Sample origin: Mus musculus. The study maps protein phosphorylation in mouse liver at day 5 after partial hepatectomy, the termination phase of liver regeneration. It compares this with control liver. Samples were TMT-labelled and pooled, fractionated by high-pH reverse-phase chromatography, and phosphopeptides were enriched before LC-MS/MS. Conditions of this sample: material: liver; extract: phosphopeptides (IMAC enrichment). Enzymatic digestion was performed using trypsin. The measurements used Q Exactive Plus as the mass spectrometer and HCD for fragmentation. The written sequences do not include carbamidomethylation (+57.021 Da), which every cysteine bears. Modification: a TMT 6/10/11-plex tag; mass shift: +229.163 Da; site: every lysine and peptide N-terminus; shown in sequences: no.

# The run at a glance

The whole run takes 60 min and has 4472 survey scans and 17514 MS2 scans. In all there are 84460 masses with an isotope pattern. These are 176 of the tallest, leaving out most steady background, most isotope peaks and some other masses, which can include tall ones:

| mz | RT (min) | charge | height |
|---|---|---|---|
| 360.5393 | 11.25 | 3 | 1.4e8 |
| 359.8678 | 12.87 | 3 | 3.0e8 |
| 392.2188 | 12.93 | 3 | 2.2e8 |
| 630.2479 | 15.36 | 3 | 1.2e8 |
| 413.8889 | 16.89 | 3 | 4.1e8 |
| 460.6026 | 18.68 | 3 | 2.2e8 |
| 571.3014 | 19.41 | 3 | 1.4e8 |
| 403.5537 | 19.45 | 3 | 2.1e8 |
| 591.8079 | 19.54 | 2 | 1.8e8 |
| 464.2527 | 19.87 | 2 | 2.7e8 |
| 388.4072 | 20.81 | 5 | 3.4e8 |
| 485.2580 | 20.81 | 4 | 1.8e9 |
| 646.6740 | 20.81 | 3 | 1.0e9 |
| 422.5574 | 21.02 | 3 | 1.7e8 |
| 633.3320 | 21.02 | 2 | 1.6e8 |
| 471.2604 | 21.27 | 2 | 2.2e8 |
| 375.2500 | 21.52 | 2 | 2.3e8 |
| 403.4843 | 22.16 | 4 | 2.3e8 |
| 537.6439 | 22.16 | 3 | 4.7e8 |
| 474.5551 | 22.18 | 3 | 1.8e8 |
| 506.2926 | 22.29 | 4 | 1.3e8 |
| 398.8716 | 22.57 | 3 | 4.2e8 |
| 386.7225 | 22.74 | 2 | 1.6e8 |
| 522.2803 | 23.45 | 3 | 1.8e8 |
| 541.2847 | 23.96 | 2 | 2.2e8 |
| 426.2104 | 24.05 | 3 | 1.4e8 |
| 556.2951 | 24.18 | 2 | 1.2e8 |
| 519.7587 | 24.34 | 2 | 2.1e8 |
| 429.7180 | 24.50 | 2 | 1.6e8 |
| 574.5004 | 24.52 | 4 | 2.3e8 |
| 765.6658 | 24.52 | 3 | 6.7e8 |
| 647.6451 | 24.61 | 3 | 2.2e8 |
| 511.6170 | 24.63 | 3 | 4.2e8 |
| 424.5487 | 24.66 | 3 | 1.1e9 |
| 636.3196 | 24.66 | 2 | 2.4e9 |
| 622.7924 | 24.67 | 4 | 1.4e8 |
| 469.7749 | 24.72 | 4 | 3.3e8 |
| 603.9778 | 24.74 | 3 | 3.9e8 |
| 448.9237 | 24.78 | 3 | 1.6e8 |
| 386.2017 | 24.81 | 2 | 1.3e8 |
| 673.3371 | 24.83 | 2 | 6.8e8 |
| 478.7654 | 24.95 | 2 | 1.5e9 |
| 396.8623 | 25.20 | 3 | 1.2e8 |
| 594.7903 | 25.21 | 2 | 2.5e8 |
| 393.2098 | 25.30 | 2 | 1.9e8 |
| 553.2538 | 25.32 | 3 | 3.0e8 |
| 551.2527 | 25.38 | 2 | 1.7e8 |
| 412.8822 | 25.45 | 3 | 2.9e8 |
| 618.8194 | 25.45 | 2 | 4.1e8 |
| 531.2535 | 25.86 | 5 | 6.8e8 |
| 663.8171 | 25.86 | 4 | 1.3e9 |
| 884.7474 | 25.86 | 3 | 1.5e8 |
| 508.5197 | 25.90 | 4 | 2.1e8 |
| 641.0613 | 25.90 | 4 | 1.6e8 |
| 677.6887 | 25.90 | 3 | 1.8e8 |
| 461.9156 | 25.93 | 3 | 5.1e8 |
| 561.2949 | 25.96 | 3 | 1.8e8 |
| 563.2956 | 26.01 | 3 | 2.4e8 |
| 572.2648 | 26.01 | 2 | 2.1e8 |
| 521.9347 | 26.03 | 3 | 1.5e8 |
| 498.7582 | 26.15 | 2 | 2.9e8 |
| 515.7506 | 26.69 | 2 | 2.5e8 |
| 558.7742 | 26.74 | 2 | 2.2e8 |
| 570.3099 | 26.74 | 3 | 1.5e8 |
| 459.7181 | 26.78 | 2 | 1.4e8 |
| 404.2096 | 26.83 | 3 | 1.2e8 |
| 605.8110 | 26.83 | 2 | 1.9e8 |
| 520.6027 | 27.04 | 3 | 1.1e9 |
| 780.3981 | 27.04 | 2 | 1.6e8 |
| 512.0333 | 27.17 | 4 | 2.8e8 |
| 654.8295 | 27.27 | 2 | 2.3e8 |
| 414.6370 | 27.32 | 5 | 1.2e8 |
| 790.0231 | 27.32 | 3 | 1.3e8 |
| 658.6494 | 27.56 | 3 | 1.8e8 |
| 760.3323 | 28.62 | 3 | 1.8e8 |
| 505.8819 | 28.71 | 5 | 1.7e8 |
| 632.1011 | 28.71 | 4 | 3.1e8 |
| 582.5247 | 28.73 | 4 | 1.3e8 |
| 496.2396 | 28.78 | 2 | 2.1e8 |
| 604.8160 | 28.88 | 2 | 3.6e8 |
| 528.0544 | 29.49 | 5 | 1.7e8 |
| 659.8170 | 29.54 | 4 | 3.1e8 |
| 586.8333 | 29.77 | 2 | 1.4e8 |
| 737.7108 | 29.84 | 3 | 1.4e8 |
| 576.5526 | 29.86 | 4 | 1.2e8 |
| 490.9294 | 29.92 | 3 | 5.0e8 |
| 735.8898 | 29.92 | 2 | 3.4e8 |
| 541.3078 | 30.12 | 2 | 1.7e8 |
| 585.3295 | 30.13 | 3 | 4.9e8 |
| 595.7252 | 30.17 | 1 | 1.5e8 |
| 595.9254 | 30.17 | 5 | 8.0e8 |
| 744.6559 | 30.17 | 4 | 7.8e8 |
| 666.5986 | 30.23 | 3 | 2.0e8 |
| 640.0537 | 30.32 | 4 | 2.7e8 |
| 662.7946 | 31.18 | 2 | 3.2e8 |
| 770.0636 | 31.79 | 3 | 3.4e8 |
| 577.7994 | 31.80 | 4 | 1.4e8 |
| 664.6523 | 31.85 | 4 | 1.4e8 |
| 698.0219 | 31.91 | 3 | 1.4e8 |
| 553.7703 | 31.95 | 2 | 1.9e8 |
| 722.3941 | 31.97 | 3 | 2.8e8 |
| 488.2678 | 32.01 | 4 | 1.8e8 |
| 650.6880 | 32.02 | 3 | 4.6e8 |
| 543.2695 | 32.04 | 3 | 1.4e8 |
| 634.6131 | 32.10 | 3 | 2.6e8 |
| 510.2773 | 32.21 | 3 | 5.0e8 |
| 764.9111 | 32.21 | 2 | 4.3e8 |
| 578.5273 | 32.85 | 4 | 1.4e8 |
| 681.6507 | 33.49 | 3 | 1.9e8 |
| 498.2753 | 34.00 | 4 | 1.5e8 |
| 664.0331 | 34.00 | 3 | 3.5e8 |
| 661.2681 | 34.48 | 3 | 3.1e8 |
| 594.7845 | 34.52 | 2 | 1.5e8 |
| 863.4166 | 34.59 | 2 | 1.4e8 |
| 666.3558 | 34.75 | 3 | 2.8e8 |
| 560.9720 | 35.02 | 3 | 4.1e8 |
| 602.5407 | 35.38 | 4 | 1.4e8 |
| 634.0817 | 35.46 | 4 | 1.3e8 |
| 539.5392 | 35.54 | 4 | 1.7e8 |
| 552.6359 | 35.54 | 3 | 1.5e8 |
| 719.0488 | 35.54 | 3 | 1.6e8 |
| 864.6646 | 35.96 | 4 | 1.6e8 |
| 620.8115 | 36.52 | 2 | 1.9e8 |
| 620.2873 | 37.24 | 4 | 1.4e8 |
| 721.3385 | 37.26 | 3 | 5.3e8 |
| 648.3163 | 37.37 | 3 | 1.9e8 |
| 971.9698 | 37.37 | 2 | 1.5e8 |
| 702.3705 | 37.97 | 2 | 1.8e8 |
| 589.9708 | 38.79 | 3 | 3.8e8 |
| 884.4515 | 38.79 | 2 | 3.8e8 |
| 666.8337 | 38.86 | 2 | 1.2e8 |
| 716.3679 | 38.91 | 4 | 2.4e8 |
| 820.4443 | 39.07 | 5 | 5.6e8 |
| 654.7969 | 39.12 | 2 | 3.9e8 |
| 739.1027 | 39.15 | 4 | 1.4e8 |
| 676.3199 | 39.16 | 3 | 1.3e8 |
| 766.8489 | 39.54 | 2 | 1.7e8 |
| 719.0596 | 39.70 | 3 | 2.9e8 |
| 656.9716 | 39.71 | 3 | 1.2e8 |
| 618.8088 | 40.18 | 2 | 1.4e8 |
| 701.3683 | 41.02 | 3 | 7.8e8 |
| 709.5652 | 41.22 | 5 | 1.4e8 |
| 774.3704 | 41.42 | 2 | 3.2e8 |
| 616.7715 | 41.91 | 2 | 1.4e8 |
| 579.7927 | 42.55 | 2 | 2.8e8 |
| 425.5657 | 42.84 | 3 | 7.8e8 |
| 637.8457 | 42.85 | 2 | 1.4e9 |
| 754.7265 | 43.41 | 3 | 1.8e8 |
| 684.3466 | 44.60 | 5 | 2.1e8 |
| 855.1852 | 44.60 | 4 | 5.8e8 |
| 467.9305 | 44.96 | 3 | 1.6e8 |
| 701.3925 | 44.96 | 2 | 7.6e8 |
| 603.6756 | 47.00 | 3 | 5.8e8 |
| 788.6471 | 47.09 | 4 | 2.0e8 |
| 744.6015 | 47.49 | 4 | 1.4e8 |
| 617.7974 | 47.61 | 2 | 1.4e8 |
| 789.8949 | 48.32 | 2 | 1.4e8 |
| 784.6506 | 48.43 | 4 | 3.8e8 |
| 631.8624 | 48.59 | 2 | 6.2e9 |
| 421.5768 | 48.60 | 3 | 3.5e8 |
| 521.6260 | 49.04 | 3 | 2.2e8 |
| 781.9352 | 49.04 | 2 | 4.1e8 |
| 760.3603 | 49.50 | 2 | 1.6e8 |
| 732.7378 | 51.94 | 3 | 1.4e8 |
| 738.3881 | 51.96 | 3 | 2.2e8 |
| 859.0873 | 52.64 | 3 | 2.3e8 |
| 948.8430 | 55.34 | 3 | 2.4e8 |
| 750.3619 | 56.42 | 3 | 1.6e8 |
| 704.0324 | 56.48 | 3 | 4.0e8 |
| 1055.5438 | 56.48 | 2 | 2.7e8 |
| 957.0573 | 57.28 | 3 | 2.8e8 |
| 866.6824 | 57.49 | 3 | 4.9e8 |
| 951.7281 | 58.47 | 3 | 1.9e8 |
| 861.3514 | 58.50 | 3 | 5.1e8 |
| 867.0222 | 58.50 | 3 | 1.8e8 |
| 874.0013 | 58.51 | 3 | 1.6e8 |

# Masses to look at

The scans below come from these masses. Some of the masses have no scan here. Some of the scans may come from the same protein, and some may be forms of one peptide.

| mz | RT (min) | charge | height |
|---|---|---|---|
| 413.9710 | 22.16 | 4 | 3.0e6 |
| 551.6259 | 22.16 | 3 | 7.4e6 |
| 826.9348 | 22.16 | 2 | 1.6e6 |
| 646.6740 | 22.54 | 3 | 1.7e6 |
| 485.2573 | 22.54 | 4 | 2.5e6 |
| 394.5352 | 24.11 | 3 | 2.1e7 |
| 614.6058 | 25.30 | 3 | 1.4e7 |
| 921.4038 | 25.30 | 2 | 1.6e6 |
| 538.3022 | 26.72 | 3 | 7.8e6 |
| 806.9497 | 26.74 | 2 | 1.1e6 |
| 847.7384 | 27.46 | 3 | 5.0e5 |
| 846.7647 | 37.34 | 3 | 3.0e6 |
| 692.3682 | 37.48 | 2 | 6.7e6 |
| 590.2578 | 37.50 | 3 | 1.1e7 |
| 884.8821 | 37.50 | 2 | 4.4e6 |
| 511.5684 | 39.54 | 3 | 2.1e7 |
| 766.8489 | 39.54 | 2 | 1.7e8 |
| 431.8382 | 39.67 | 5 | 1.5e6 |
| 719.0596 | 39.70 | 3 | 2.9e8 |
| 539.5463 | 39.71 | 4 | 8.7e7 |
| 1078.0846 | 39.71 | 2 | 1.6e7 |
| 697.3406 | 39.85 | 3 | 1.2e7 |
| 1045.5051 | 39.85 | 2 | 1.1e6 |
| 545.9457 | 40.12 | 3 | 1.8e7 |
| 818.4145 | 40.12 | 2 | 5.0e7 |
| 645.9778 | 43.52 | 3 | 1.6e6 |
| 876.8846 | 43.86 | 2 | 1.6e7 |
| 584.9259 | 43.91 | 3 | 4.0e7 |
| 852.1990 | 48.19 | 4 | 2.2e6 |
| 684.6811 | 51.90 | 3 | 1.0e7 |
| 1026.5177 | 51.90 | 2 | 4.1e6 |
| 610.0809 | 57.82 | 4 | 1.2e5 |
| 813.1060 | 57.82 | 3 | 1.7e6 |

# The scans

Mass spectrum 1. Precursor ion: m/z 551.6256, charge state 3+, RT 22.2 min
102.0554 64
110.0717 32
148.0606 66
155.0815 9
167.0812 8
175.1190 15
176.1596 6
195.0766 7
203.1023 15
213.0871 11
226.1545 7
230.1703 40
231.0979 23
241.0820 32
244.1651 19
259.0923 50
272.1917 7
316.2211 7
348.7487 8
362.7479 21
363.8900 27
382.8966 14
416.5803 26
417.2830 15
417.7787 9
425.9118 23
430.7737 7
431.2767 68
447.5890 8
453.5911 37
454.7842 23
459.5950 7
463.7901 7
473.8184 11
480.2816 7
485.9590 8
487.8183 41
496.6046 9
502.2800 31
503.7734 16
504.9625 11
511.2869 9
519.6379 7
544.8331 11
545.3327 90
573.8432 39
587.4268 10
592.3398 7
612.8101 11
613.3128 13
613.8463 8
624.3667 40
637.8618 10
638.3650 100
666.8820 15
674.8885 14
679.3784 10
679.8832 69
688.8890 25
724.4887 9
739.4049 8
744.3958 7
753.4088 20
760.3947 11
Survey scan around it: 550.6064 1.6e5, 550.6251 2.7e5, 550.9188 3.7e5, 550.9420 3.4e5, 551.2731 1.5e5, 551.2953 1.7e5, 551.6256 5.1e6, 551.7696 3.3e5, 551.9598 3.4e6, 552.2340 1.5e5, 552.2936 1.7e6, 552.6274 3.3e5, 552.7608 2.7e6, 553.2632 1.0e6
What it could be:
#1 KHHLDGETEE [0.99]
Fragment ions: imm. E 102.0554, imm. H 110.0717, y1 148.0606, int. ET-CO 203.1023, int. ET-H2O 213.0871, whole tag 230.1703, int. ET 231.0979, y2-H2O 259.0923, b2++ 362.7479, b3++ 431.2767, b4++ 487.8183, b5++ 545.3327, b6++ 573.8432, b1 587.4268, b7++ 638.3650, b8-H2O++ 679.8832, b8++ 688.8890, b2 724.4887, b9++ 753.4088

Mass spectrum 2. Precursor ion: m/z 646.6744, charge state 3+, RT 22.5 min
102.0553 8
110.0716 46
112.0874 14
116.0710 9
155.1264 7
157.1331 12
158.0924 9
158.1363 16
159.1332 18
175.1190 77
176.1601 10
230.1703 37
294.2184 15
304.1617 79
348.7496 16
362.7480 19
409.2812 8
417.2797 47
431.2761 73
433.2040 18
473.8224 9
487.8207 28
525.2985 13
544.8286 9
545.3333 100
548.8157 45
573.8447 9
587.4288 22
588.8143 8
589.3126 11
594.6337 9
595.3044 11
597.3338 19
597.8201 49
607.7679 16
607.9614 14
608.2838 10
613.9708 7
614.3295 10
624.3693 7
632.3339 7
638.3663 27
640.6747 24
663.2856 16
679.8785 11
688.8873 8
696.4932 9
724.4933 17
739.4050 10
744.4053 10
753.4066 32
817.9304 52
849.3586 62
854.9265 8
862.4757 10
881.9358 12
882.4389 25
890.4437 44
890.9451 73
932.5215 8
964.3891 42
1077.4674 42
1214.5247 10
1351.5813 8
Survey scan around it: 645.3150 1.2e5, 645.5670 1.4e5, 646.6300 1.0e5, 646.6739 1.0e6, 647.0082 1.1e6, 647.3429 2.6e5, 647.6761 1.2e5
Against scan 1, this peptide measures about 285.15 Da heavier. Shared peaks include scan 1's b2++, b3++, b4++, b5++, b6++, b7++, b8++ and b9++. Moved by the same mass: scan 1's y1 to 433.2040 (y3 here).
What it could be:
#1 KHHLDGETEEER [0.99]
Fragment ions: imm. E 102.0553, imm. H 110.0716, imm. R-NH3 112.0874, y1-NH3 158.0924, y1 175.1190, whole tag 230.1703, b1++ 294.2184, y2 304.1617, b2++ 362.7480, b3++ 431.2761, y3 433.2040, b4++ 487.8207, b5++ 545.3333, b6++ 573.8447, b1 587.4288, y10++ 607.7679, b7++ 638.3663, precursor-H2O+++ 640.6747, y5 663.2856, b8-H2O++ 679.8785, b8++ 688.8873, a2 696.4932, b2 724.4933, b9-H2O++ 744.4053, b9++ 753.4066, b10++ 817.9304, y7 849.3586, b11++ 882.4389, y8 964.3891, y9 1077.4674, y10 1214.5247, y11 1351.5813

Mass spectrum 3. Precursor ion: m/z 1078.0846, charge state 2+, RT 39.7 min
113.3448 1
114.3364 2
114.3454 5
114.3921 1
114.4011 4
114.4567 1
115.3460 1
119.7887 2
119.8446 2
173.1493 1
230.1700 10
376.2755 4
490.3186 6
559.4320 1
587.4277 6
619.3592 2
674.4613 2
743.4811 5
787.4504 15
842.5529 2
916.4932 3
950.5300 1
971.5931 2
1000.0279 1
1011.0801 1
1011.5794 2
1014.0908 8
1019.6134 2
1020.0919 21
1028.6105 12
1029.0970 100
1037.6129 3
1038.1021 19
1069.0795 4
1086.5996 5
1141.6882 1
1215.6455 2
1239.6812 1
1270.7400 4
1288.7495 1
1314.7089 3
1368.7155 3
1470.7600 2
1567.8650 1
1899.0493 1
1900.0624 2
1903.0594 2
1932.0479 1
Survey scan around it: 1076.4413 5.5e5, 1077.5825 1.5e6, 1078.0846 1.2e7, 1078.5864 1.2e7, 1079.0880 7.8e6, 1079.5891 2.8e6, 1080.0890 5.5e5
What it could be:
#1 KSS(ph)VEGLEPAENK [0.95]
Fragment ions: whole tag 230.1700, y1 376.2755, y2 490.3186, a1 559.4320, b1 587.4277, y3 619.3592, b2 674.4613, b3-H3PO4 743.4811, y5 787.4504, b4-H3PO4 842.5529, y6 916.4932, b5-H3PO4 971.5931, b6-H3PO4 1028.6105, precursor-H3PO4++ 1029.0970, precursor-H2O++ 1069.0795, y8 1086.5996, b7-H3PO4 1141.6882, y9 1215.6455, b7 1239.6812, b8-H3PO4 1270.7400, y10 1314.7089, b8 1368.7155, y12-H3PO4 1470.7600, b11-H3PO4 1567.8650

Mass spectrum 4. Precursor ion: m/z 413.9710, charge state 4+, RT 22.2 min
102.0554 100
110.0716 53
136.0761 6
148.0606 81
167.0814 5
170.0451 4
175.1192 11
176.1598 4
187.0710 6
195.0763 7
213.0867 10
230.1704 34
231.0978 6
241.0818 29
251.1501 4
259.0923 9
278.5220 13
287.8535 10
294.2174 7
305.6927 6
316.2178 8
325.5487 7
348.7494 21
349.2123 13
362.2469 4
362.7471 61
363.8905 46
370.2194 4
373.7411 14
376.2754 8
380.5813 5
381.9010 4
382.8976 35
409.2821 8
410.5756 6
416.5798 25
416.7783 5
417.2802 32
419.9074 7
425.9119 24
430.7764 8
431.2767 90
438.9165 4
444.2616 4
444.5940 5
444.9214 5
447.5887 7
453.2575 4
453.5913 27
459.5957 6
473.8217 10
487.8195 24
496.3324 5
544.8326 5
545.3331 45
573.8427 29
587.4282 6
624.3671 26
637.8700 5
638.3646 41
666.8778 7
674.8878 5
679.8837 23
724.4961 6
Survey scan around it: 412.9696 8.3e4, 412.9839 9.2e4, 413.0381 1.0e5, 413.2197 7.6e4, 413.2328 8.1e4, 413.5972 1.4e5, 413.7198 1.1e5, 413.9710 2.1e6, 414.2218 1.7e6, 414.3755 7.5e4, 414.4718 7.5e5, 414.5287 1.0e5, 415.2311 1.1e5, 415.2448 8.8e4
The same neutral mass as scan 1, at another charge and at about the same time. Recurring here: that scan's b1, b2++, b3++, b4++, b5++, b6++, b7++ and y1.
What it could be:
#1 KHHLDGETEE [0.99]
Fragment ions: imm. E 102.0554, imm. H 110.0716, y1 148.0606, int. GE 187.0710, int. ET-H2O 213.0867, whole tag 230.1704, int. ET 231.0978, int. HL 251.1501, y2-H2O 259.0923, b3+++ 287.8535, b1++ 294.2174, b4+++ 325.5487, b2++ 362.7471, b5+++ 363.8905, b6+++ 382.8976, b7+++ 425.9119, b3++ 431.2767, b8+++ 459.5957, b4++ 487.8195, b5++ 545.3331, b6++ 573.8427, b1 587.4282, b7++ 638.3646, b8-H2O++ 679.8837

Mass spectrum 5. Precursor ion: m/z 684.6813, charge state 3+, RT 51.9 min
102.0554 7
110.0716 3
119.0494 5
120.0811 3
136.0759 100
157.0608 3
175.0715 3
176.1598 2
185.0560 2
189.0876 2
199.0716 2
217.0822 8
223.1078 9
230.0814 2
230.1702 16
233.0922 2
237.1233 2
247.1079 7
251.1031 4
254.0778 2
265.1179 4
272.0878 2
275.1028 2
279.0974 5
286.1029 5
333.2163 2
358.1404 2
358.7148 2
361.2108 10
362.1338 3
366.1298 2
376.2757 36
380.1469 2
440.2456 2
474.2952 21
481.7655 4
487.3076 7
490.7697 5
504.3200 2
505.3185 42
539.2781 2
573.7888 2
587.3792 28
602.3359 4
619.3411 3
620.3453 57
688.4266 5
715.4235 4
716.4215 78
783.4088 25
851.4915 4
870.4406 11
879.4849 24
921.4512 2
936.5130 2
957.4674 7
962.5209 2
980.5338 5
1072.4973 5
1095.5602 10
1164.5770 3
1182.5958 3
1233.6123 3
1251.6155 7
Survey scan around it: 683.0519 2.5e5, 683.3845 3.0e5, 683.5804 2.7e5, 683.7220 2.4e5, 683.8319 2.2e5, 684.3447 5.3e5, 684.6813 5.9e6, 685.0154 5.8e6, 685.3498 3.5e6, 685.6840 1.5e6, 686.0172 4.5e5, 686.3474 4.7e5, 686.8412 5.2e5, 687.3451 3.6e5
What it could be:
#1 MLLEYTDSSYDEK [0.99]
Fragment ions: imm. E 102.0554, imm. Y 136.0759, int. SS-H2O 157.0608, int. SS 175.0715, int. TD-CO 189.0876, int. TD-H2O 199.0716, int. TD 217.0822, int. SY-CO 223.1078, whole tag 230.1702, int. SY-H2O 233.0922, int. YT-CO 237.1233, int. YT-H2O 247.1079, int. SY 251.1031, int. YT 265.1179, int. YD 279.0974, a1 333.2163, b1 361.2108, int. YTD-H2O 362.1338, int. SYD 366.1298, y1 376.2757, int. YTD 380.1469, b2 474.2952, y2-H2O 487.3076, y2 505.3185, b3 587.3792, y3-H2O 602.3359, y3 620.3453, a4 688.4266, b4 716.4215, y4 783.4088, a5 851.4915, y5 870.4406, b5 879.4849, y6 957.4674, b6-H2O 962.5209, b6 980.5338, y7 1072.4973, b7 1095.5602, b8-H2O 1164.5770, b8 1182.5958, b9-H2O 1251.6155

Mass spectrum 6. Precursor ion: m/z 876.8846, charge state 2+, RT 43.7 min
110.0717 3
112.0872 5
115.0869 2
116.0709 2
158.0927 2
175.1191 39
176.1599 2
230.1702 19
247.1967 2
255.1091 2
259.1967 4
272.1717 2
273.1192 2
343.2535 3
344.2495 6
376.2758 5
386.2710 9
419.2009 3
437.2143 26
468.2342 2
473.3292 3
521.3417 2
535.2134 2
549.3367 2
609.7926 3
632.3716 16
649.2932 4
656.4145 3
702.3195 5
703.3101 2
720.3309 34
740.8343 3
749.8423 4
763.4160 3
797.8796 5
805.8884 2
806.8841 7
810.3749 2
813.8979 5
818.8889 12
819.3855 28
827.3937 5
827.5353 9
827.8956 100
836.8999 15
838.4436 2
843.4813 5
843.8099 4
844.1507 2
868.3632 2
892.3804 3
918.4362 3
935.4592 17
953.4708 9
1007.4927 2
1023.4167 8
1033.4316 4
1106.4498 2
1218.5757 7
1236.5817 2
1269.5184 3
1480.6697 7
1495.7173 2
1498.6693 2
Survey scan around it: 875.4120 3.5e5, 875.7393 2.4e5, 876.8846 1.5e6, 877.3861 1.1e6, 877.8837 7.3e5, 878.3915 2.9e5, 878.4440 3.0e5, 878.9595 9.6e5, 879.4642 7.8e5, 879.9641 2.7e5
What it could be:
#1 RYT(ph)MGDAPDFDR [0.99]
Fragment ions: imm. R-NH3 112.0872, y1-NH3 158.0927, y1 175.1191, whole tag 230.1702, y2-NH3 273.1192, b1 386.2710, y3-H2O 419.2009, y3 437.2143, b6-H3PO4++ 468.2342, a2 521.3417, y4-NH3 535.2134, b2 549.3367, b9-H3PO4++ 609.7926, b3-H3PO4 632.3716, y5 649.2932, y6-H2O 702.3195, y6-NH3 703.3101, y6 720.3309, b11-H3PO4++ 740.8343, b4-H3PO4 763.4160, precursor-H3PO4++ 827.8956, precursor-NH3++ 868.3632, y8 892.3804, b6-H3PO4 935.4592, y9 1023.4167, b6 1033.4316, y10-H3PO4 1106.4498, b9-H3PO4 1218.5757, y11-H3PO4 1269.5184, b11-H3PO4 1480.6697

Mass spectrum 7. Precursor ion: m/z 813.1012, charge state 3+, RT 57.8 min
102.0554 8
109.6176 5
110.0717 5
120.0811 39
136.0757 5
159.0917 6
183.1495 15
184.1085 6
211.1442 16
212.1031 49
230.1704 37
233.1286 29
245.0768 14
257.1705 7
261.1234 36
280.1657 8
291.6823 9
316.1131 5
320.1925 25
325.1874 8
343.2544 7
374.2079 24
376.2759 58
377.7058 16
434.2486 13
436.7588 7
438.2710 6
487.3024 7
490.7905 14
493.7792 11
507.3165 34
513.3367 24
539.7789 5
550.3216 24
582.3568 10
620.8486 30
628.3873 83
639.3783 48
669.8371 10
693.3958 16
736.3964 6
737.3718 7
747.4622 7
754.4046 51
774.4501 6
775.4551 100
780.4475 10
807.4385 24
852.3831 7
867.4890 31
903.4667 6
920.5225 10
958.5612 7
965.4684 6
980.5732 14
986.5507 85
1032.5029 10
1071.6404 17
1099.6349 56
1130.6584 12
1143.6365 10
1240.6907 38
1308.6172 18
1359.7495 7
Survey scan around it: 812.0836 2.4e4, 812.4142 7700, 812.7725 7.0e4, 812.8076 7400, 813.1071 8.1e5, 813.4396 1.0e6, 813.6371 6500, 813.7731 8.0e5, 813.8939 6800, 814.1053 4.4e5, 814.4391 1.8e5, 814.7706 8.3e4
What it could be:
#1 LGLDFPNLPYLIDGS(ph)HK [0.99]
Fragment ions: imm. H 110.0717, imm. F 120.0811, imm. Y 136.0757, int. LP-CO 183.1495, int. PN-CO 184.1085, int. LP 211.1442, int. PN 212.1031, whole tag 230.1704, int. PY-CO 233.1286, y2++ 257.1705, int. PY 261.1234, y3-H3PO4++ 291.6823, y4-H3PO4++ 320.1925, int. PNL 325.1874, b1 343.2544, int. LPY 374.2079, y1 376.2759, y5-H3PO4++ 377.7058, y6-H3PO4++ 434.2486, y7-H3PO4++ 490.7905, y2 513.3367, y7++ 539.7789, y3-H3PO4 582.3568, y9-H3PO4++ 620.8486, b4 628.3873, y4-H3PO4 639.3783, y9++ 669.8371, a5 747.4622, y5-H3PO4 754.4046, b5 775.4551, precursor-H3PO4+++ 780.4475, y5 852.3831, y6-H3PO4 867.4890, a7 958.5612, y6 965.4684, y7-H3PO4 980.5732, b7 986.5507, a8 1071.6404, b8 1099.6349, y8-H3PO4 1143.6365, y9-H3PO4 1240.6907, b10 1359.7495

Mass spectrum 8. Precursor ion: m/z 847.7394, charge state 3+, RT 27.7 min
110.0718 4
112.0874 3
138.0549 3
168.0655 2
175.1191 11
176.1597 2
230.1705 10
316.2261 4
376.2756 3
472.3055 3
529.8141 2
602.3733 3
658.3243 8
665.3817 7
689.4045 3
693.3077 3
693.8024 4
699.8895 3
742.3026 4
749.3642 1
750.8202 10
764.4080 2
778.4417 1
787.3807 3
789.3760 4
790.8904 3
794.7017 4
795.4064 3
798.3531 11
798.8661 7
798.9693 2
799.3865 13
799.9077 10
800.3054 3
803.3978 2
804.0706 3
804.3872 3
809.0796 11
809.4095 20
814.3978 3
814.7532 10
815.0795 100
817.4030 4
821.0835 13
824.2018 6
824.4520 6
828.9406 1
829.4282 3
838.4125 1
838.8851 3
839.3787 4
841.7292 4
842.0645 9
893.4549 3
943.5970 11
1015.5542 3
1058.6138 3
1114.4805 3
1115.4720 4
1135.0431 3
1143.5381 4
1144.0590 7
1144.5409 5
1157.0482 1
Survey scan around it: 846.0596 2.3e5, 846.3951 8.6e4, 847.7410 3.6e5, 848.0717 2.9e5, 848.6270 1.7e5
What it could be:
#1 QKIDDRDS(ph)EEEGPSNQR [0.99]
Fragment ions: imm. R-NH3 112.0874, y1 175.1191, whole tag 230.1705, b4++ 472.3055, b5++ 529.8141, y6 658.3243, b7++ 665.3817, y12-H3PO4++ 693.3077, b8-H3PO4++ 699.8895, y12++ 742.3026, y13-H3PO4++ 750.8202, b9-H3PO4++ 764.4080, y7 787.3807, b9-H2O++ 804.3872, precursor-H3PO4+++ 815.0795, b10-H3PO4++ 828.9406, precursor-H2O+++ 841.7292, precursor-NH3+++ 842.0645, b11-H3PO4++ 893.4549, b4 943.5970, b5 1058.6138, y10-H3PO4 1114.4805, b16-H3PO4++ 1135.0431

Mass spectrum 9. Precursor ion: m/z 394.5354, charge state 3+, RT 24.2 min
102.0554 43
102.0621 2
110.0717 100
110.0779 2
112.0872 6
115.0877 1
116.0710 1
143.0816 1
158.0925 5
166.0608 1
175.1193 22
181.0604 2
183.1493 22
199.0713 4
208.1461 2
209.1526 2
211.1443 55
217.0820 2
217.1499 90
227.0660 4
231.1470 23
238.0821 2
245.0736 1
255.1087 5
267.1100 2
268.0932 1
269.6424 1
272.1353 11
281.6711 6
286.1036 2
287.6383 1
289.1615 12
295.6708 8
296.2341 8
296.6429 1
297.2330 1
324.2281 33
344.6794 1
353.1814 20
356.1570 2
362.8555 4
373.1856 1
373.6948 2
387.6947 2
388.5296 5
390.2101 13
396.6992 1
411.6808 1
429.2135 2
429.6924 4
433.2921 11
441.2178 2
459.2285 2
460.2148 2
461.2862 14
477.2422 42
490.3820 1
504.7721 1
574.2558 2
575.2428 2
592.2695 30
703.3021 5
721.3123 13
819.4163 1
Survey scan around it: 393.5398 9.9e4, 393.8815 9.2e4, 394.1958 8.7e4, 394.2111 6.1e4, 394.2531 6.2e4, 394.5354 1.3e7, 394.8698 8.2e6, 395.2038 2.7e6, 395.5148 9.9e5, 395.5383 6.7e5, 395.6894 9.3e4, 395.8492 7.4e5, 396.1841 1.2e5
What it could be: unknown

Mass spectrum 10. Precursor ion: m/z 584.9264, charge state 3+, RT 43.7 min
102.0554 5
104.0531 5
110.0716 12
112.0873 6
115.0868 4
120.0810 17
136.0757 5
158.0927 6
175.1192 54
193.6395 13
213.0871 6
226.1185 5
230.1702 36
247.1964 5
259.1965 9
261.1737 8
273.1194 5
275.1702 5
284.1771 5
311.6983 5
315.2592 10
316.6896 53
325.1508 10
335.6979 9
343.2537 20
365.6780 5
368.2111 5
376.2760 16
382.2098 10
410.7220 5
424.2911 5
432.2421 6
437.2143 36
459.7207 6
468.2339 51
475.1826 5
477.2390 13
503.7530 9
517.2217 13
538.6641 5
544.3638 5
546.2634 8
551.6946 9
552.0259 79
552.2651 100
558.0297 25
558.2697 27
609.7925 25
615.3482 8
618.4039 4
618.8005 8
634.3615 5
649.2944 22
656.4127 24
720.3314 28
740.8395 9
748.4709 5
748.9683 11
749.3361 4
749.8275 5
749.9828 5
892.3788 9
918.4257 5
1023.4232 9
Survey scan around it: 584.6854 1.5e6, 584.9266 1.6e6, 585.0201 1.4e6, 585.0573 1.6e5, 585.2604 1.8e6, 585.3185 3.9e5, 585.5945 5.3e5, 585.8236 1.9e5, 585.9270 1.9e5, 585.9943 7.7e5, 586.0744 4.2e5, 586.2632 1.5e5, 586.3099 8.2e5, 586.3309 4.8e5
The same neutral mass as scan 6, in a different charge state and at about the same time. Shared peaks include scan 6's y1, y3, y5, y6, y8 and y9.
What it could be:
#1 RYT(ph)MGDAPDFDR [0.99]
Fragment ions: imm. M 104.0531, imm. R-NH3 112.0873, imm. F 120.0810, imm. Y 136.0757, y1-NH3 158.0927, y1 175.1192, b1++ 193.6395, int. PD 213.0871, whole tag 230.1702, y2-NH3 273.1194, b2++ 275.1702, b3-H3PO4++ 316.6896, y5++ 325.1508, b3++ 365.6780, b4-H3PO4++ 382.2098, b5-H3PO4++ 410.7220, y3 437.2143, b6-H3PO4++ 468.2339, int. PDFD 475.1826, b7-H3PO4++ 503.7530, b6++ 517.2217, precursor-H3PO4+++ 552.2651, b9-H3PO4++ 609.7925, y5 649.2944, y6 720.3314, b11-H3PO4++ 740.8395, y8 892.3788, y9 1023.4232

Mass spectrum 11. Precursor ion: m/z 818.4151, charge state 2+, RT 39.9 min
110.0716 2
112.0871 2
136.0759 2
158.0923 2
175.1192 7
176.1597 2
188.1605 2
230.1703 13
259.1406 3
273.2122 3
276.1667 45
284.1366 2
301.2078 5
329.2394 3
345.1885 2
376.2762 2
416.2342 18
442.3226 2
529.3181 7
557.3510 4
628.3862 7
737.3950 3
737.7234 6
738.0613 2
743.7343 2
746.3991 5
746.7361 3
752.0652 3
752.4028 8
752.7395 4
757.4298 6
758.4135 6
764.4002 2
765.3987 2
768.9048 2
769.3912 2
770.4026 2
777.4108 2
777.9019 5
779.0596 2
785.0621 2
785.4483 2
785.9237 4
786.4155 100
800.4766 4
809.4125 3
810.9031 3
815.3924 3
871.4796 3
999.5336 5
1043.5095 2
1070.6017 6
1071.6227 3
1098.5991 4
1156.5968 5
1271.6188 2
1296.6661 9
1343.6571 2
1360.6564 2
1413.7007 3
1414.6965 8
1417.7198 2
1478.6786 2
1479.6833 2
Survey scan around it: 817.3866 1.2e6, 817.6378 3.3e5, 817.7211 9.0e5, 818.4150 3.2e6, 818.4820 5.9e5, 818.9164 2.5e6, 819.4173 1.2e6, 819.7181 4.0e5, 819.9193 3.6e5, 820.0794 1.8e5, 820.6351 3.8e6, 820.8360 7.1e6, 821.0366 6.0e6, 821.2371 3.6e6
What it could be:
#1 ADIVENQVM(ox)DTR [0.99]
Fragment ions: imm. R-NH3 112.0871, y1-NH3 158.0923, y1 175.1192, whole tag 230.1703, y2-NH3 259.1406, a1 273.2122, y2 276.1667, b1 301.2078, b2 416.2342, b3 529.3181, b4 628.3862, b5 757.4298, precursor-CH4SO++ 786.4155, precursor-H2O++ 809.4125, b6 871.4796, b7 999.5336, y9-CH4SO 1043.5095, a8 1070.6017, b8 1098.5991, y10-CH4SO 1156.5968, y11-CH4SO 1271.6188, b10-CH4SO 1296.6661, b10 1360.6564

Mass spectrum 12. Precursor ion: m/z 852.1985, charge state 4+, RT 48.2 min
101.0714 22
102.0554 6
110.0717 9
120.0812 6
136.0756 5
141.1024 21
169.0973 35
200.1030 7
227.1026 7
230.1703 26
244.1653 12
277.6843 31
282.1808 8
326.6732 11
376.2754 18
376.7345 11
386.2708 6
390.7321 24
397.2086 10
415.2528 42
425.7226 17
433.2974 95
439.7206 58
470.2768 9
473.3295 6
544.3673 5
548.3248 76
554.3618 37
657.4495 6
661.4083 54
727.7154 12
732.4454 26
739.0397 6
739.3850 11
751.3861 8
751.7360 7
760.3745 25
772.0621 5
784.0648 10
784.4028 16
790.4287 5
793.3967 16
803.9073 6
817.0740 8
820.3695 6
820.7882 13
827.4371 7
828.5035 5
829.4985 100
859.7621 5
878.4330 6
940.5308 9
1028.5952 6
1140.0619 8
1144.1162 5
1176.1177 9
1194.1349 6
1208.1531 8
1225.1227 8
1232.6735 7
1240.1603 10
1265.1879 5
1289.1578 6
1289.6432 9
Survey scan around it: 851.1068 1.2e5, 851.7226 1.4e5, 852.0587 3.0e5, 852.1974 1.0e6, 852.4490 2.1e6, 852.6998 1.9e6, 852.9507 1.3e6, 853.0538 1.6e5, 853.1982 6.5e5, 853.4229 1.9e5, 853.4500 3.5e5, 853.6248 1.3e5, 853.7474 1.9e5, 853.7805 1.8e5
What it could be:
#1 RVS(ph)PEPELQLRPYQM(ox)EVAQPALDGK [0.99]
Fragment ions: imm. Q 101.0714, imm. E 102.0554, imm. Y 136.0756, int. PA-CO 141.1024, int. PA 169.0973, int. AQ 200.1030, int. PE 227.1026, whole tag 230.1703, b3-H3PO4++ 277.6843, int. PAL 282.1808, b3++ 326.6732, y1 376.2754, b1 386.2708, b5-H3PO4++ 390.7321, int. PALD 397.2086, y6++ 415.2528, y2 433.2974, b5++ 439.7206, y7-H2O++ 470.2768, y3 548.3248, b3-H3PO4 554.3618, y4 661.4083, y5 732.4454, b16+++ 760.3745, b17+++ 793.3967, b18+++ 817.0740, y6 829.4985, b19+++ 859.7621, b5 878.4330, y7-NH3 940.5308, y8 1028.5952, b16++ 1140.0619, b18-H3PO4++ 1176.1177, b19-H3PO4++ 1240.1603

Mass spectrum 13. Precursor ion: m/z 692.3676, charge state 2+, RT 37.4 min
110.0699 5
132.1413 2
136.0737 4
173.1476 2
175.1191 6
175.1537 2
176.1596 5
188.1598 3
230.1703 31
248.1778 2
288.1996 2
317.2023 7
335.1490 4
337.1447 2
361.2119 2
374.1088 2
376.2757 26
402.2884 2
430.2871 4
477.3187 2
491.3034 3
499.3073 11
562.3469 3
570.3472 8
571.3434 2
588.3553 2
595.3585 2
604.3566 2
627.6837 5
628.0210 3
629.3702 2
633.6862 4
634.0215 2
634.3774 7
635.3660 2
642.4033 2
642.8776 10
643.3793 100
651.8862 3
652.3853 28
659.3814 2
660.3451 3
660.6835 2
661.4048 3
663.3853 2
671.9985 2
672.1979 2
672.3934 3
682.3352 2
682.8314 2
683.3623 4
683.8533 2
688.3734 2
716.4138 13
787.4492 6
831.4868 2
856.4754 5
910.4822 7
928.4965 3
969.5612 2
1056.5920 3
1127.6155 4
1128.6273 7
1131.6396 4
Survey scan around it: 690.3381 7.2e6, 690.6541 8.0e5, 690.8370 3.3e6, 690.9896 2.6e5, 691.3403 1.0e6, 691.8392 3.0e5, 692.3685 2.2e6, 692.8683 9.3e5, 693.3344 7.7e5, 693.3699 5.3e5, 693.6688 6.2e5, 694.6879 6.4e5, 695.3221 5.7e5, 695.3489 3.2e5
What it could be:
#1 SLS(ph)APQDK [0.99]
Fragment ions: whole tag 230.1703, b1 317.2023, y1 376.2757, a2 402.2884, b2 430.2871, y2 491.3034, b3-H3PO4 499.3073, b4-H3PO4 570.3472, precursor-H3PO4++ 643.3793, precursor-H2O++ 683.3623, precursor-NH3++ 683.8533, y4 716.4138, y5 787.4492, y6-H3PO4 856.4754, b7-H3PO4 910.4822, y7-H3PO4 969.5612

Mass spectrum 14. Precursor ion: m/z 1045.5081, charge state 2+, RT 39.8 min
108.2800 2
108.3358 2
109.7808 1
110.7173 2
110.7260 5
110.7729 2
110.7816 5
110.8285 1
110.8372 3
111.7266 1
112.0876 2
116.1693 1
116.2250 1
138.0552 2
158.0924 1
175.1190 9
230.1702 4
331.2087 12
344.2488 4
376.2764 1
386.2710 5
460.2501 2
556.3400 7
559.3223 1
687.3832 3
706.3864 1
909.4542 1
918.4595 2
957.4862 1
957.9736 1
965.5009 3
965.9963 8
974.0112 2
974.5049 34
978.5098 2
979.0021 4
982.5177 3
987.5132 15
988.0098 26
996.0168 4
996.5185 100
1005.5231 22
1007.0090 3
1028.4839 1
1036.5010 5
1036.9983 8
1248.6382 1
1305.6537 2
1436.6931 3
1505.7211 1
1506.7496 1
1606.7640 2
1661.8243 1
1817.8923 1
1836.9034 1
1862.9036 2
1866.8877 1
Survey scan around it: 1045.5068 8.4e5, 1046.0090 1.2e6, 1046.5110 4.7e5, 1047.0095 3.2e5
What it could be:
#1 RTS(ph)MGGTQQQFVEGVR [0.90]
#2 RT(ph)SMGGTQQQFVEGVR [0.05]
The fragments leave the site open.
Fragment ions, taking the likeliest candidate: imm. R-NH3 112.0876, y1-NH3 158.0924, y1 175.1190, whole tag 230.1702, y3 331.2087, b1 386.2710, y4 460.2501, b3-H3PO4 556.3400, y5 559.3223, b4-H3PO4 687.3832, y6 706.3864, b15-H3PO4++ 909.4542, precursor-H3PO4++ 996.5185, precursor-H2O++ 1036.5010, precursor-NH3++ 1036.9983, y11 1248.6382, y12 1305.6537, y13 1436.6931, y14-H3PO4 1505.7211, y15-H3PO4 1606.7640, b13-H3PO4 1661.8243

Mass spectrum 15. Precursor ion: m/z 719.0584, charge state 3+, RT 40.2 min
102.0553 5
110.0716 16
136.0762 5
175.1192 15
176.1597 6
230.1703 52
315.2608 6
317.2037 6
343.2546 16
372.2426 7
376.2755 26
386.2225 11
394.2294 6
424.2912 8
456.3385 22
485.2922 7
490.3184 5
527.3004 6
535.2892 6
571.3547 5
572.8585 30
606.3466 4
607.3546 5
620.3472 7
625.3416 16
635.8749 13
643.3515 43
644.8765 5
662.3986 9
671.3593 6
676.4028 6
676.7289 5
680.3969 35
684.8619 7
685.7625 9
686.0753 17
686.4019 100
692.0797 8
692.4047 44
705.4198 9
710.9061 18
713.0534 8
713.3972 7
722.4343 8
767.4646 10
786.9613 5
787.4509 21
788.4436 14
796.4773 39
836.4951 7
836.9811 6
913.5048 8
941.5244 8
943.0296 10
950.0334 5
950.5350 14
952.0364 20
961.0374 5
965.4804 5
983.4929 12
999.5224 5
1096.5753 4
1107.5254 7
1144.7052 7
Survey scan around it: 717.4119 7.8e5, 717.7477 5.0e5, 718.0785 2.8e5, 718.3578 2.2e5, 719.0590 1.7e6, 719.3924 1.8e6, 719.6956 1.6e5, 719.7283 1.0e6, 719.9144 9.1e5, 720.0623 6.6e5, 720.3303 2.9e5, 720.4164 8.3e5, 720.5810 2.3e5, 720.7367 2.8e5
Same neutral mass as scan 3, at another charge. The peaks in common include scan 3's y1, y2 and y5.
What it could be:
#1 KSS(ph)VEGLEPAENK [0.70]
#2 KS(ph)SVEGLEPAENK [0.30]
The fragments leave the site open.
Fragment ions, taking the likeliest candidate: imm. E 102.0553, whole tag 230.1703, b3-H3PO4++ 372.2426, y1 376.2755, y5++ 394.2294, y2 490.3184, b5++ 535.2892, b7-H3PO4++ 571.3547, b7++ 620.3472, b8-H3PO4++ 635.8749, b8++ 684.8619, precursor-H3PO4+++ 686.4019, precursor-H2O+++ 713.0534, y5 787.4509

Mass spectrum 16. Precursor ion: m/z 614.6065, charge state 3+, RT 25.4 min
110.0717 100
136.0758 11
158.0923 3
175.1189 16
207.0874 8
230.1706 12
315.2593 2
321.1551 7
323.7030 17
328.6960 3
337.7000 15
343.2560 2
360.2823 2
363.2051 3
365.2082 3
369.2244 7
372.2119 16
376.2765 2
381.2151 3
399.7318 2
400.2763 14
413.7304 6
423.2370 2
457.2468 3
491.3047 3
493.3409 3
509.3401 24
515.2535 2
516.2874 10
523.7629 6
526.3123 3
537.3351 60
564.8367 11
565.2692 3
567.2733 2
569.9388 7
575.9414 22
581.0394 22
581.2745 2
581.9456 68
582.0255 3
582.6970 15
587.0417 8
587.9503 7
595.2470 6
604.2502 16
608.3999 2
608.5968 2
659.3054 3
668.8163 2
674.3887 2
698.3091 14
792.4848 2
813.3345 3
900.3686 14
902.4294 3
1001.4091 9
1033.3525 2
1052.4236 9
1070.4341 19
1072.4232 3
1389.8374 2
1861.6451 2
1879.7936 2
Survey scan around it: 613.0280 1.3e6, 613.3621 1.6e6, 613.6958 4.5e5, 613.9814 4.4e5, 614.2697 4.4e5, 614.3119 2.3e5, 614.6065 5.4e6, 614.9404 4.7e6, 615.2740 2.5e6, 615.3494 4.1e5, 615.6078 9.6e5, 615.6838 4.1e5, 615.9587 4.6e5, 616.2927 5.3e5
What it could be:
#1 IGHHS(ph)TSDDSSAYR [0.95]
Fragment ions: imm. H 110.0717, imm. Y 136.0758, y1-NH3 158.0923, y1 175.1189, whole tag 230.1706, a1 315.2593, y2-NH3 321.1551, b4-H2O++ 328.6960, b4++ 337.7000, b1 343.2560, b5-H3PO4++ 372.2119, b2 400.2763, a3 509.3401, b8-H3PO4++ 523.7629, b3 537.3351, y5-H2O 565.2692, b9-H3PO4++ 581.2745, precursor-H3PO4+++ 581.9456, y11-H3PO4++ 604.2502, precursor-H2O+++ 608.5968, b4 674.3887, y6 698.3091, y7 813.3345, y8 900.3686, y9 1001.4091, y10-H3PO4 1070.4341

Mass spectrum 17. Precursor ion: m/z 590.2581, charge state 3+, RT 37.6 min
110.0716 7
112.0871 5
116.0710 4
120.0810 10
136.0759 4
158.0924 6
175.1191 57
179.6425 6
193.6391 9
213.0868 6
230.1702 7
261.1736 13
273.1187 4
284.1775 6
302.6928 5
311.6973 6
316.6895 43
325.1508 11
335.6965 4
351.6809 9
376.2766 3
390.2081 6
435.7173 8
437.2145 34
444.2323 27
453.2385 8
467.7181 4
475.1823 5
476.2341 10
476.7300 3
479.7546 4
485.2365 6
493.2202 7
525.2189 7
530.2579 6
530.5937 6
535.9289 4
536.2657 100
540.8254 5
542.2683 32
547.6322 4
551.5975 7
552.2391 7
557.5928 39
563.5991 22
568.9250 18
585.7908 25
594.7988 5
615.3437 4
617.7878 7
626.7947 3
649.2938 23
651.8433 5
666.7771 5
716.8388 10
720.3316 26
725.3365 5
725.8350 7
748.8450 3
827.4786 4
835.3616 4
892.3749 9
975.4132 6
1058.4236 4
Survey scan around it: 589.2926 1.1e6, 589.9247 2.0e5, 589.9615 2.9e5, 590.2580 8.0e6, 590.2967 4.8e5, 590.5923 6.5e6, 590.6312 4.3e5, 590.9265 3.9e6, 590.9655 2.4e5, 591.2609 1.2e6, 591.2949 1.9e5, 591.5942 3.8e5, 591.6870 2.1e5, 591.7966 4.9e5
Relative to scan 10, the neutral mass is about 16.00 Da heavier. Shared peaks include that scan's b1++, y1, y3, y5, y5++, y6 and y8. Shifted by that mass, divided by the ion's charge: scan 10's b6++ to 525.2189.
What it could be:
#1 RYT(ph)M(ox)GDAPDFDR [0.99]
Fragment ions: imm. R-NH3 112.0871, imm. F 120.0810, imm. Y 136.0759, y1-NH3 158.0924, y1 175.1191, b1++ 193.6391, int. PD 213.0868, whole tag 230.1702, y2-NH3 273.1187, b3-H3PO4++ 316.6895, y5++ 325.1508, b4-H3PO4++ 390.2081, y3 437.2145, int. PDFD 475.1823, b6-H3PO4++ 476.2341, b6++ 525.2189, y4 552.2391, precursor-H3PO4+++ 557.5928, precursor-CH4SO+++ 568.9250, b9-H3PO4++ 617.7878, y5 649.2938, b9++ 666.7771, y6 720.3316, y7 835.3616, y8 892.3749, y9-CH4SO 975.4132

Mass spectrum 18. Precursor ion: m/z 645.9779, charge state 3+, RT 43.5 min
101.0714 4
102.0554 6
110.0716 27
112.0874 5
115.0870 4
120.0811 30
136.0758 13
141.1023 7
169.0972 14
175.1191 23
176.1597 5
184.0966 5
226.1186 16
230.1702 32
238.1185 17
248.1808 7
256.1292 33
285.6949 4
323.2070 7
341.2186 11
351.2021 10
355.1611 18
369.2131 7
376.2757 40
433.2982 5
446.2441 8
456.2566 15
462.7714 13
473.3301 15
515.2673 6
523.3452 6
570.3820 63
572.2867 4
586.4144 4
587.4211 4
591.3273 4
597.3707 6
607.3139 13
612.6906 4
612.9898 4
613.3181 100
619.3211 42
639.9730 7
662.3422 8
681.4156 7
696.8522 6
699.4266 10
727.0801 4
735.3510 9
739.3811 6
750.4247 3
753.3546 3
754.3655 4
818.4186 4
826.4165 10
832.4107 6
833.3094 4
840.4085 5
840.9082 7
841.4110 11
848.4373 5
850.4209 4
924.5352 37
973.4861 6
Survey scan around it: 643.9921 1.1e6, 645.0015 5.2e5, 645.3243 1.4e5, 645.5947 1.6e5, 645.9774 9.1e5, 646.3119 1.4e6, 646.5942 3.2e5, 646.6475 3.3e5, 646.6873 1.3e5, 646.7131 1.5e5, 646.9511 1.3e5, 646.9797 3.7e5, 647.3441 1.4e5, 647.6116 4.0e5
What it could be:
#1 TDS(ph)GYLFSGSRPPSR [0.99]
Fragment ions: imm. R-NH3 112.0874, imm. F 120.0811, imm. Y 136.0758, y1 175.1191, whole tag 230.1702, b2 446.2441, y4 456.2566, b3-H3PO4 515.2673, b4-H3PO4 572.2867, precursor-H3PO4+++ 613.3181, precursor-H2O+++ 639.9730, y12++ 662.3422, y13-H3PO4++ 696.8522, b5-H3PO4 735.3510, y7-NH3 739.3811, y14-H3PO4++ 754.3655, y8-NH3 826.4165, b14-H3PO4++ 832.4107, b6-H3PO4 848.4373, y9-NH3 973.4861

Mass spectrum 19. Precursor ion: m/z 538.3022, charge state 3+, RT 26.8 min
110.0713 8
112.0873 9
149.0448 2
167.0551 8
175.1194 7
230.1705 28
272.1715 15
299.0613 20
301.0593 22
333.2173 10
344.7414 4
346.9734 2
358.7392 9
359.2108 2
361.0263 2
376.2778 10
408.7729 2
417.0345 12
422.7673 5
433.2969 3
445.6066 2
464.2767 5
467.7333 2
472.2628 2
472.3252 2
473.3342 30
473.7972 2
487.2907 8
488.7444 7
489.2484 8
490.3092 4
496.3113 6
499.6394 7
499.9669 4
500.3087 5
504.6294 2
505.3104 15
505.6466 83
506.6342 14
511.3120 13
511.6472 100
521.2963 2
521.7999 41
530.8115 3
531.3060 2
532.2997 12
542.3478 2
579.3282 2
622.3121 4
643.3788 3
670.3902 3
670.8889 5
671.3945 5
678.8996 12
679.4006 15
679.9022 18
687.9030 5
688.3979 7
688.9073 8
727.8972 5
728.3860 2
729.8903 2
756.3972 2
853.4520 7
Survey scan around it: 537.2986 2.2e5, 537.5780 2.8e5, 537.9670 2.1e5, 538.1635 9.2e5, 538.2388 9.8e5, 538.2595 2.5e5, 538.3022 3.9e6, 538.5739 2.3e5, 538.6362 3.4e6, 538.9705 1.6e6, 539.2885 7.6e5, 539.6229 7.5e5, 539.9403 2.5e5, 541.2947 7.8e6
What it could be:
#1 KEQES(ph)PK [0.99]
Fragment ions: whole tag 230.1705, b2++ 358.7392, y1 376.2778, b3++ 422.7673, y2 473.3342, b4++ 487.2907, precursor-H3PO4+++ 505.6466, b5-H3PO4++ 521.7999, precursor-H2O+++ 532.2997, y3-H3PO4 542.3478, y3-H2O 622.3121, y4-H3PO4 671.3945

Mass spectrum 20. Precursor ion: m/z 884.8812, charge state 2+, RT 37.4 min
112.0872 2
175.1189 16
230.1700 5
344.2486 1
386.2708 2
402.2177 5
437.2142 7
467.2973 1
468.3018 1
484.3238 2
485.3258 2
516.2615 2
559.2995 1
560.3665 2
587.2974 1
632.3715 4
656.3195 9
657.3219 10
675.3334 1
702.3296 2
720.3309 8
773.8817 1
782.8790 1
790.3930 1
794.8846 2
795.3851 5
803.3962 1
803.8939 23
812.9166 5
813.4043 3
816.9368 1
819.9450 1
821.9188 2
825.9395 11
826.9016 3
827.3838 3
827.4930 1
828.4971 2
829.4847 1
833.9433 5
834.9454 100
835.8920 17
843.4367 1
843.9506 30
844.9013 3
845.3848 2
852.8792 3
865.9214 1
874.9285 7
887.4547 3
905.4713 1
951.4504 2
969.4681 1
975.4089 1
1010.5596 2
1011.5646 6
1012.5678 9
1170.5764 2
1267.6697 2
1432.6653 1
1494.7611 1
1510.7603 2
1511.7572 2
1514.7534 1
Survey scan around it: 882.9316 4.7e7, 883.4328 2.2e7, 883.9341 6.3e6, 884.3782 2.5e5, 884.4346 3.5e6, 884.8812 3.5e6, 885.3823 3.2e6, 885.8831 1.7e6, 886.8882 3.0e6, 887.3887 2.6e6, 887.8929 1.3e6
The same neutral mass as scan 17, at another charge and at about the same time. The peaks in common include scan 17's y1, y3 and y6.
What it could be:
#1 RYT(ph)M(ox)GDAPDFDR [0.90]
Fragment ions: imm. R-NH3 112.0872, y1 175.1189, whole tag 230.1700, b1 386.2708, y3 437.2142, b3-H3PO4 632.3715, y6-H2O 702.3296, y6 720.3309, precursor-H3PO4++ 835.8920, precursor-CH4SO++ 852.8792, b6-H3PO4 951.4504

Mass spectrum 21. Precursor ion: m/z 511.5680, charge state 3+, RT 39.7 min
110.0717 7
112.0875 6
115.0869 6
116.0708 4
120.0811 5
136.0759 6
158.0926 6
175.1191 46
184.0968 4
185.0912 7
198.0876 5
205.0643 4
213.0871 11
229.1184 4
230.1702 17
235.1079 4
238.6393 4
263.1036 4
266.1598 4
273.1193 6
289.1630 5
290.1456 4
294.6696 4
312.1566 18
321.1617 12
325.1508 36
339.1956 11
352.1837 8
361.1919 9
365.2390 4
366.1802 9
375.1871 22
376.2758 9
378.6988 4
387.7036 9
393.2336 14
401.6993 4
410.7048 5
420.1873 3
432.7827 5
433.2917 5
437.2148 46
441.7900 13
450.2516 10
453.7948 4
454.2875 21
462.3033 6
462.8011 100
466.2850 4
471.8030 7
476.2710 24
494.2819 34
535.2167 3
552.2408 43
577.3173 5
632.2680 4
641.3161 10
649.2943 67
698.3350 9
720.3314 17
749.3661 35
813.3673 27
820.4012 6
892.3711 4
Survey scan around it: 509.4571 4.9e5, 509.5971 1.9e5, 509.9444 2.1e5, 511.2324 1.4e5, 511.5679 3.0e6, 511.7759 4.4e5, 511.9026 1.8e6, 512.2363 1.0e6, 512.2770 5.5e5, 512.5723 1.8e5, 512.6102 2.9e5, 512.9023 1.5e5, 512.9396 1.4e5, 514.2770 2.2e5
Compared with scan 20, the neutral mass is about 236.07 Da lighter. The peaks in common include scan 20's y1, y3 and y6.
What it could be:
#1 YTM(ox)GDAPDFDR [0.99]
Fragment ions: imm. R-NH3 112.0875, imm. F 120.0811, imm. Y 136.0759, y1-NH3 158.0926, y1 175.1191, int. PD-CO 185.0912, int. M(ox)G 205.0643, int. PD 213.0871, whole tag 230.1702, int. DF-CO 235.1079, int. DF 263.1036, y2-NH3 273.1193, y2 290.1456, y5++ 325.1508, a1 365.2390, b1 393.2336, y3-NH3 420.1873, y3 437.2148, a2 466.2850, b2-H2O 476.2710, b2 494.2819, y4-NH3 535.2167, y4 552.2408, b3-CH4SO 577.3173, y5-NH3 632.2680, b3 641.3161, y5 649.2943, b4 698.3350, y6 720.3314, b5-CH4SO 749.3661, b5 813.3673, b6-CH4SO 820.4012

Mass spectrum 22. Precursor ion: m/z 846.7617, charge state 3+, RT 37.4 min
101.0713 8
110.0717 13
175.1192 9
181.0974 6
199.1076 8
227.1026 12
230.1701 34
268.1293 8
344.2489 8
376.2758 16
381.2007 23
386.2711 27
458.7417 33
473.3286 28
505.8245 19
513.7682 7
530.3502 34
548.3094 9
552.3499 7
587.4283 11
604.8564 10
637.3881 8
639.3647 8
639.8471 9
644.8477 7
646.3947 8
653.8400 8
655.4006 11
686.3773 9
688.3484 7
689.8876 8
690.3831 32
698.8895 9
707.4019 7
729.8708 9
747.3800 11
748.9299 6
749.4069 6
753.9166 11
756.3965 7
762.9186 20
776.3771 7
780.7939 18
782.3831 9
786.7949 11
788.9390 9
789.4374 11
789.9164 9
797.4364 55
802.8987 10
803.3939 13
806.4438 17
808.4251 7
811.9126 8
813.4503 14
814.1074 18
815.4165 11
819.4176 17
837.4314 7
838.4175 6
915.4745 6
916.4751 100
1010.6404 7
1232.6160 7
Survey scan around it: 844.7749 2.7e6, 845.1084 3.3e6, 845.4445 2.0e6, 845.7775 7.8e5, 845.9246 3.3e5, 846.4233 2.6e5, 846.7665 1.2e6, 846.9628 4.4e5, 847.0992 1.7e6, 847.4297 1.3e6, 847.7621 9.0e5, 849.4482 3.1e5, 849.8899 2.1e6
What it could be:
#1 RPSVTQGT(ph)GLSTQPECGPK [0.55]
#2 RPS(ph)VTQGTGLSTQPECGPK [0.20]
#3 RPSVT(ph)QGTGLSTQPECGPK [0.20]
The fragments leave the site open.
Fragment ions, taking the likeliest candidate: imm. Q 101.0713, int. PE-CO 199.1076, int. PE 227.1026, whole tag 230.1701, y1 376.2758, b1 386.2711, y6++ 458.7417, y2 473.3286, y7-H2O++ 513.7682, y3 530.3502, b9-H3PO4++ 548.3094, b3-H2O 552.3499, b10-H3PO4++ 604.8564, b10++ 653.8400, b11-H2O++ 688.3484, y4 690.3831, b12-H3PO4++ 698.8895, b13-H3PO4++ 762.9186, b13-H2O++ 802.8987, b13-NH3++ 803.3939, b13++ 811.9126, precursor-H3PO4+++ 814.1074, y5 819.4176, y6 916.4751, y9 1232.6160

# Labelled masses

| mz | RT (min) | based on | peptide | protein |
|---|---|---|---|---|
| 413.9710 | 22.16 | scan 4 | KHHLDGETEE | Gstm1 |
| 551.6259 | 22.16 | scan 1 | KHHLDGETEE | Gstm1 |
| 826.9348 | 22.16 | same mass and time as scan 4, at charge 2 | KHHLDGETEE | Gstm1 |
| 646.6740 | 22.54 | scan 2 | KHHLDGETEEER | Gstm1 |
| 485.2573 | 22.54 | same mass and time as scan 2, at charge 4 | KHHLDGETEEER | Gstm1 |
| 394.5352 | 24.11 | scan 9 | unknown | - |
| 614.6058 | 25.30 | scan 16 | IGHHS(ph)TSDDSSAYR | Bckdha |
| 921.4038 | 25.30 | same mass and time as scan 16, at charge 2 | IGHHS(ph)TSDDSSAYR | Bckdha |
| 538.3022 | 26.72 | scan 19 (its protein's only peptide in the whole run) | KEQES(ph)PK | Inpp5d (rests on one peptide) |
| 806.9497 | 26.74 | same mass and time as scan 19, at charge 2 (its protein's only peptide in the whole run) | KEQES(ph)PK | Inpp5d (rests on one peptide) |
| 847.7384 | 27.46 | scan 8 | QKIDDRDS(ph)EEEGPSNQR | Ddx54 |
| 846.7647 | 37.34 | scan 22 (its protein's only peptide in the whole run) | RPSVTQGT(ph)GLSTQPECGPK (site uncertain) | Gba2 (rests on one peptide) |
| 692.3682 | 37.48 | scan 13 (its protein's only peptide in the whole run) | SLS(ph)APQDK | Ripk2 (rests on one peptide) |
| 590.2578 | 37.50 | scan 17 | RYT(ph)M(ox)GDAPDFDR | Gstm1 |
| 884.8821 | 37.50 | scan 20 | RYT(ph)M(ox)GDAPDFDR | Gstm1 |
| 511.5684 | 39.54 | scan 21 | YTM(ox)GDAPDFDR | Gstm1 |
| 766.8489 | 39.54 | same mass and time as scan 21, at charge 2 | YTM(ox)GDAPDFDR | Gstm1 |
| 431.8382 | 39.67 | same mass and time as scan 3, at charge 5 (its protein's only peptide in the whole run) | KSS(ph)VEGLEPAENK | Srp14 (rests on one peptide) |
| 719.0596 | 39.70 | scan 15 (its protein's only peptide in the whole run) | KSS(ph)VEGLEPAENK (site uncertain) | Srp14 (rests on one peptide) |
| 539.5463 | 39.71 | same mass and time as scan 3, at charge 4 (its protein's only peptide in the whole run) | KSS(ph)VEGLEPAENK | Srp14 (rests on one peptide) |
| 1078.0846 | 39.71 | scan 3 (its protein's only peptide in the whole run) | KSS(ph)VEGLEPAENK | Srp14 (rests on one peptide) |
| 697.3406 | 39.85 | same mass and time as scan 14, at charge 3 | RTS(ph)MGGTQQQFVEGVR (site uncertain) | Ctnnb1 |
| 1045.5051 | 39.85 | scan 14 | RTS(ph)MGGTQQQFVEGVR (site uncertain) | Ctnnb1 |
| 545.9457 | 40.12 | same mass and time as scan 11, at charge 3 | ADIVENQVM(ox)DTR | Gstm1 |
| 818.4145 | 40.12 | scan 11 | ADIVENQVM(ox)DTR | Gstm1 |
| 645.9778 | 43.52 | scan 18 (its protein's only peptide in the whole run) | TDS(ph)GYLFSGSRPPSR | Tmem201 (rests on one peptide) |
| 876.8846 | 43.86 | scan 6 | RYT(ph)MGDAPDFDR | Gstm1 |
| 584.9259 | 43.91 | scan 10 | RYT(ph)MGDAPDFDR | Gstm1 |
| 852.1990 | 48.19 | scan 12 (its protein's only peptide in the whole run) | RVS(ph)PEPELQLRPYQM(ox)EVAQPALDGK | Ifih1 (rests on one peptide) |
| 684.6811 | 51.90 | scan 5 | MLLEYTDSSYDEK | Gstm1 |
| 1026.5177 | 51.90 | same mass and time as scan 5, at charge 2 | MLLEYTDSSYDEK | Gstm1 |
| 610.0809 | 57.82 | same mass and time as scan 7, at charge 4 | LGLDFPNLPYLIDGS(ph)HK | Gstm1 (or a close relative) |
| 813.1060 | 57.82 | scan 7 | LGLDFPNLPYLIDGS(ph)HK | Gstm1 (or a close relative) |

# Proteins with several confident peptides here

- Scans 1, 2, 4, 5, 6, 7, 10, 11, 17, 20 and 21: 7 peptides of Glutathione S-transferase Mu 1 (Gstm1, P10649). These scans cover residues 19-43, 53-69, 83-94 and 97-108 of its 218 residues. 1 of the peptides could also come from a close relative.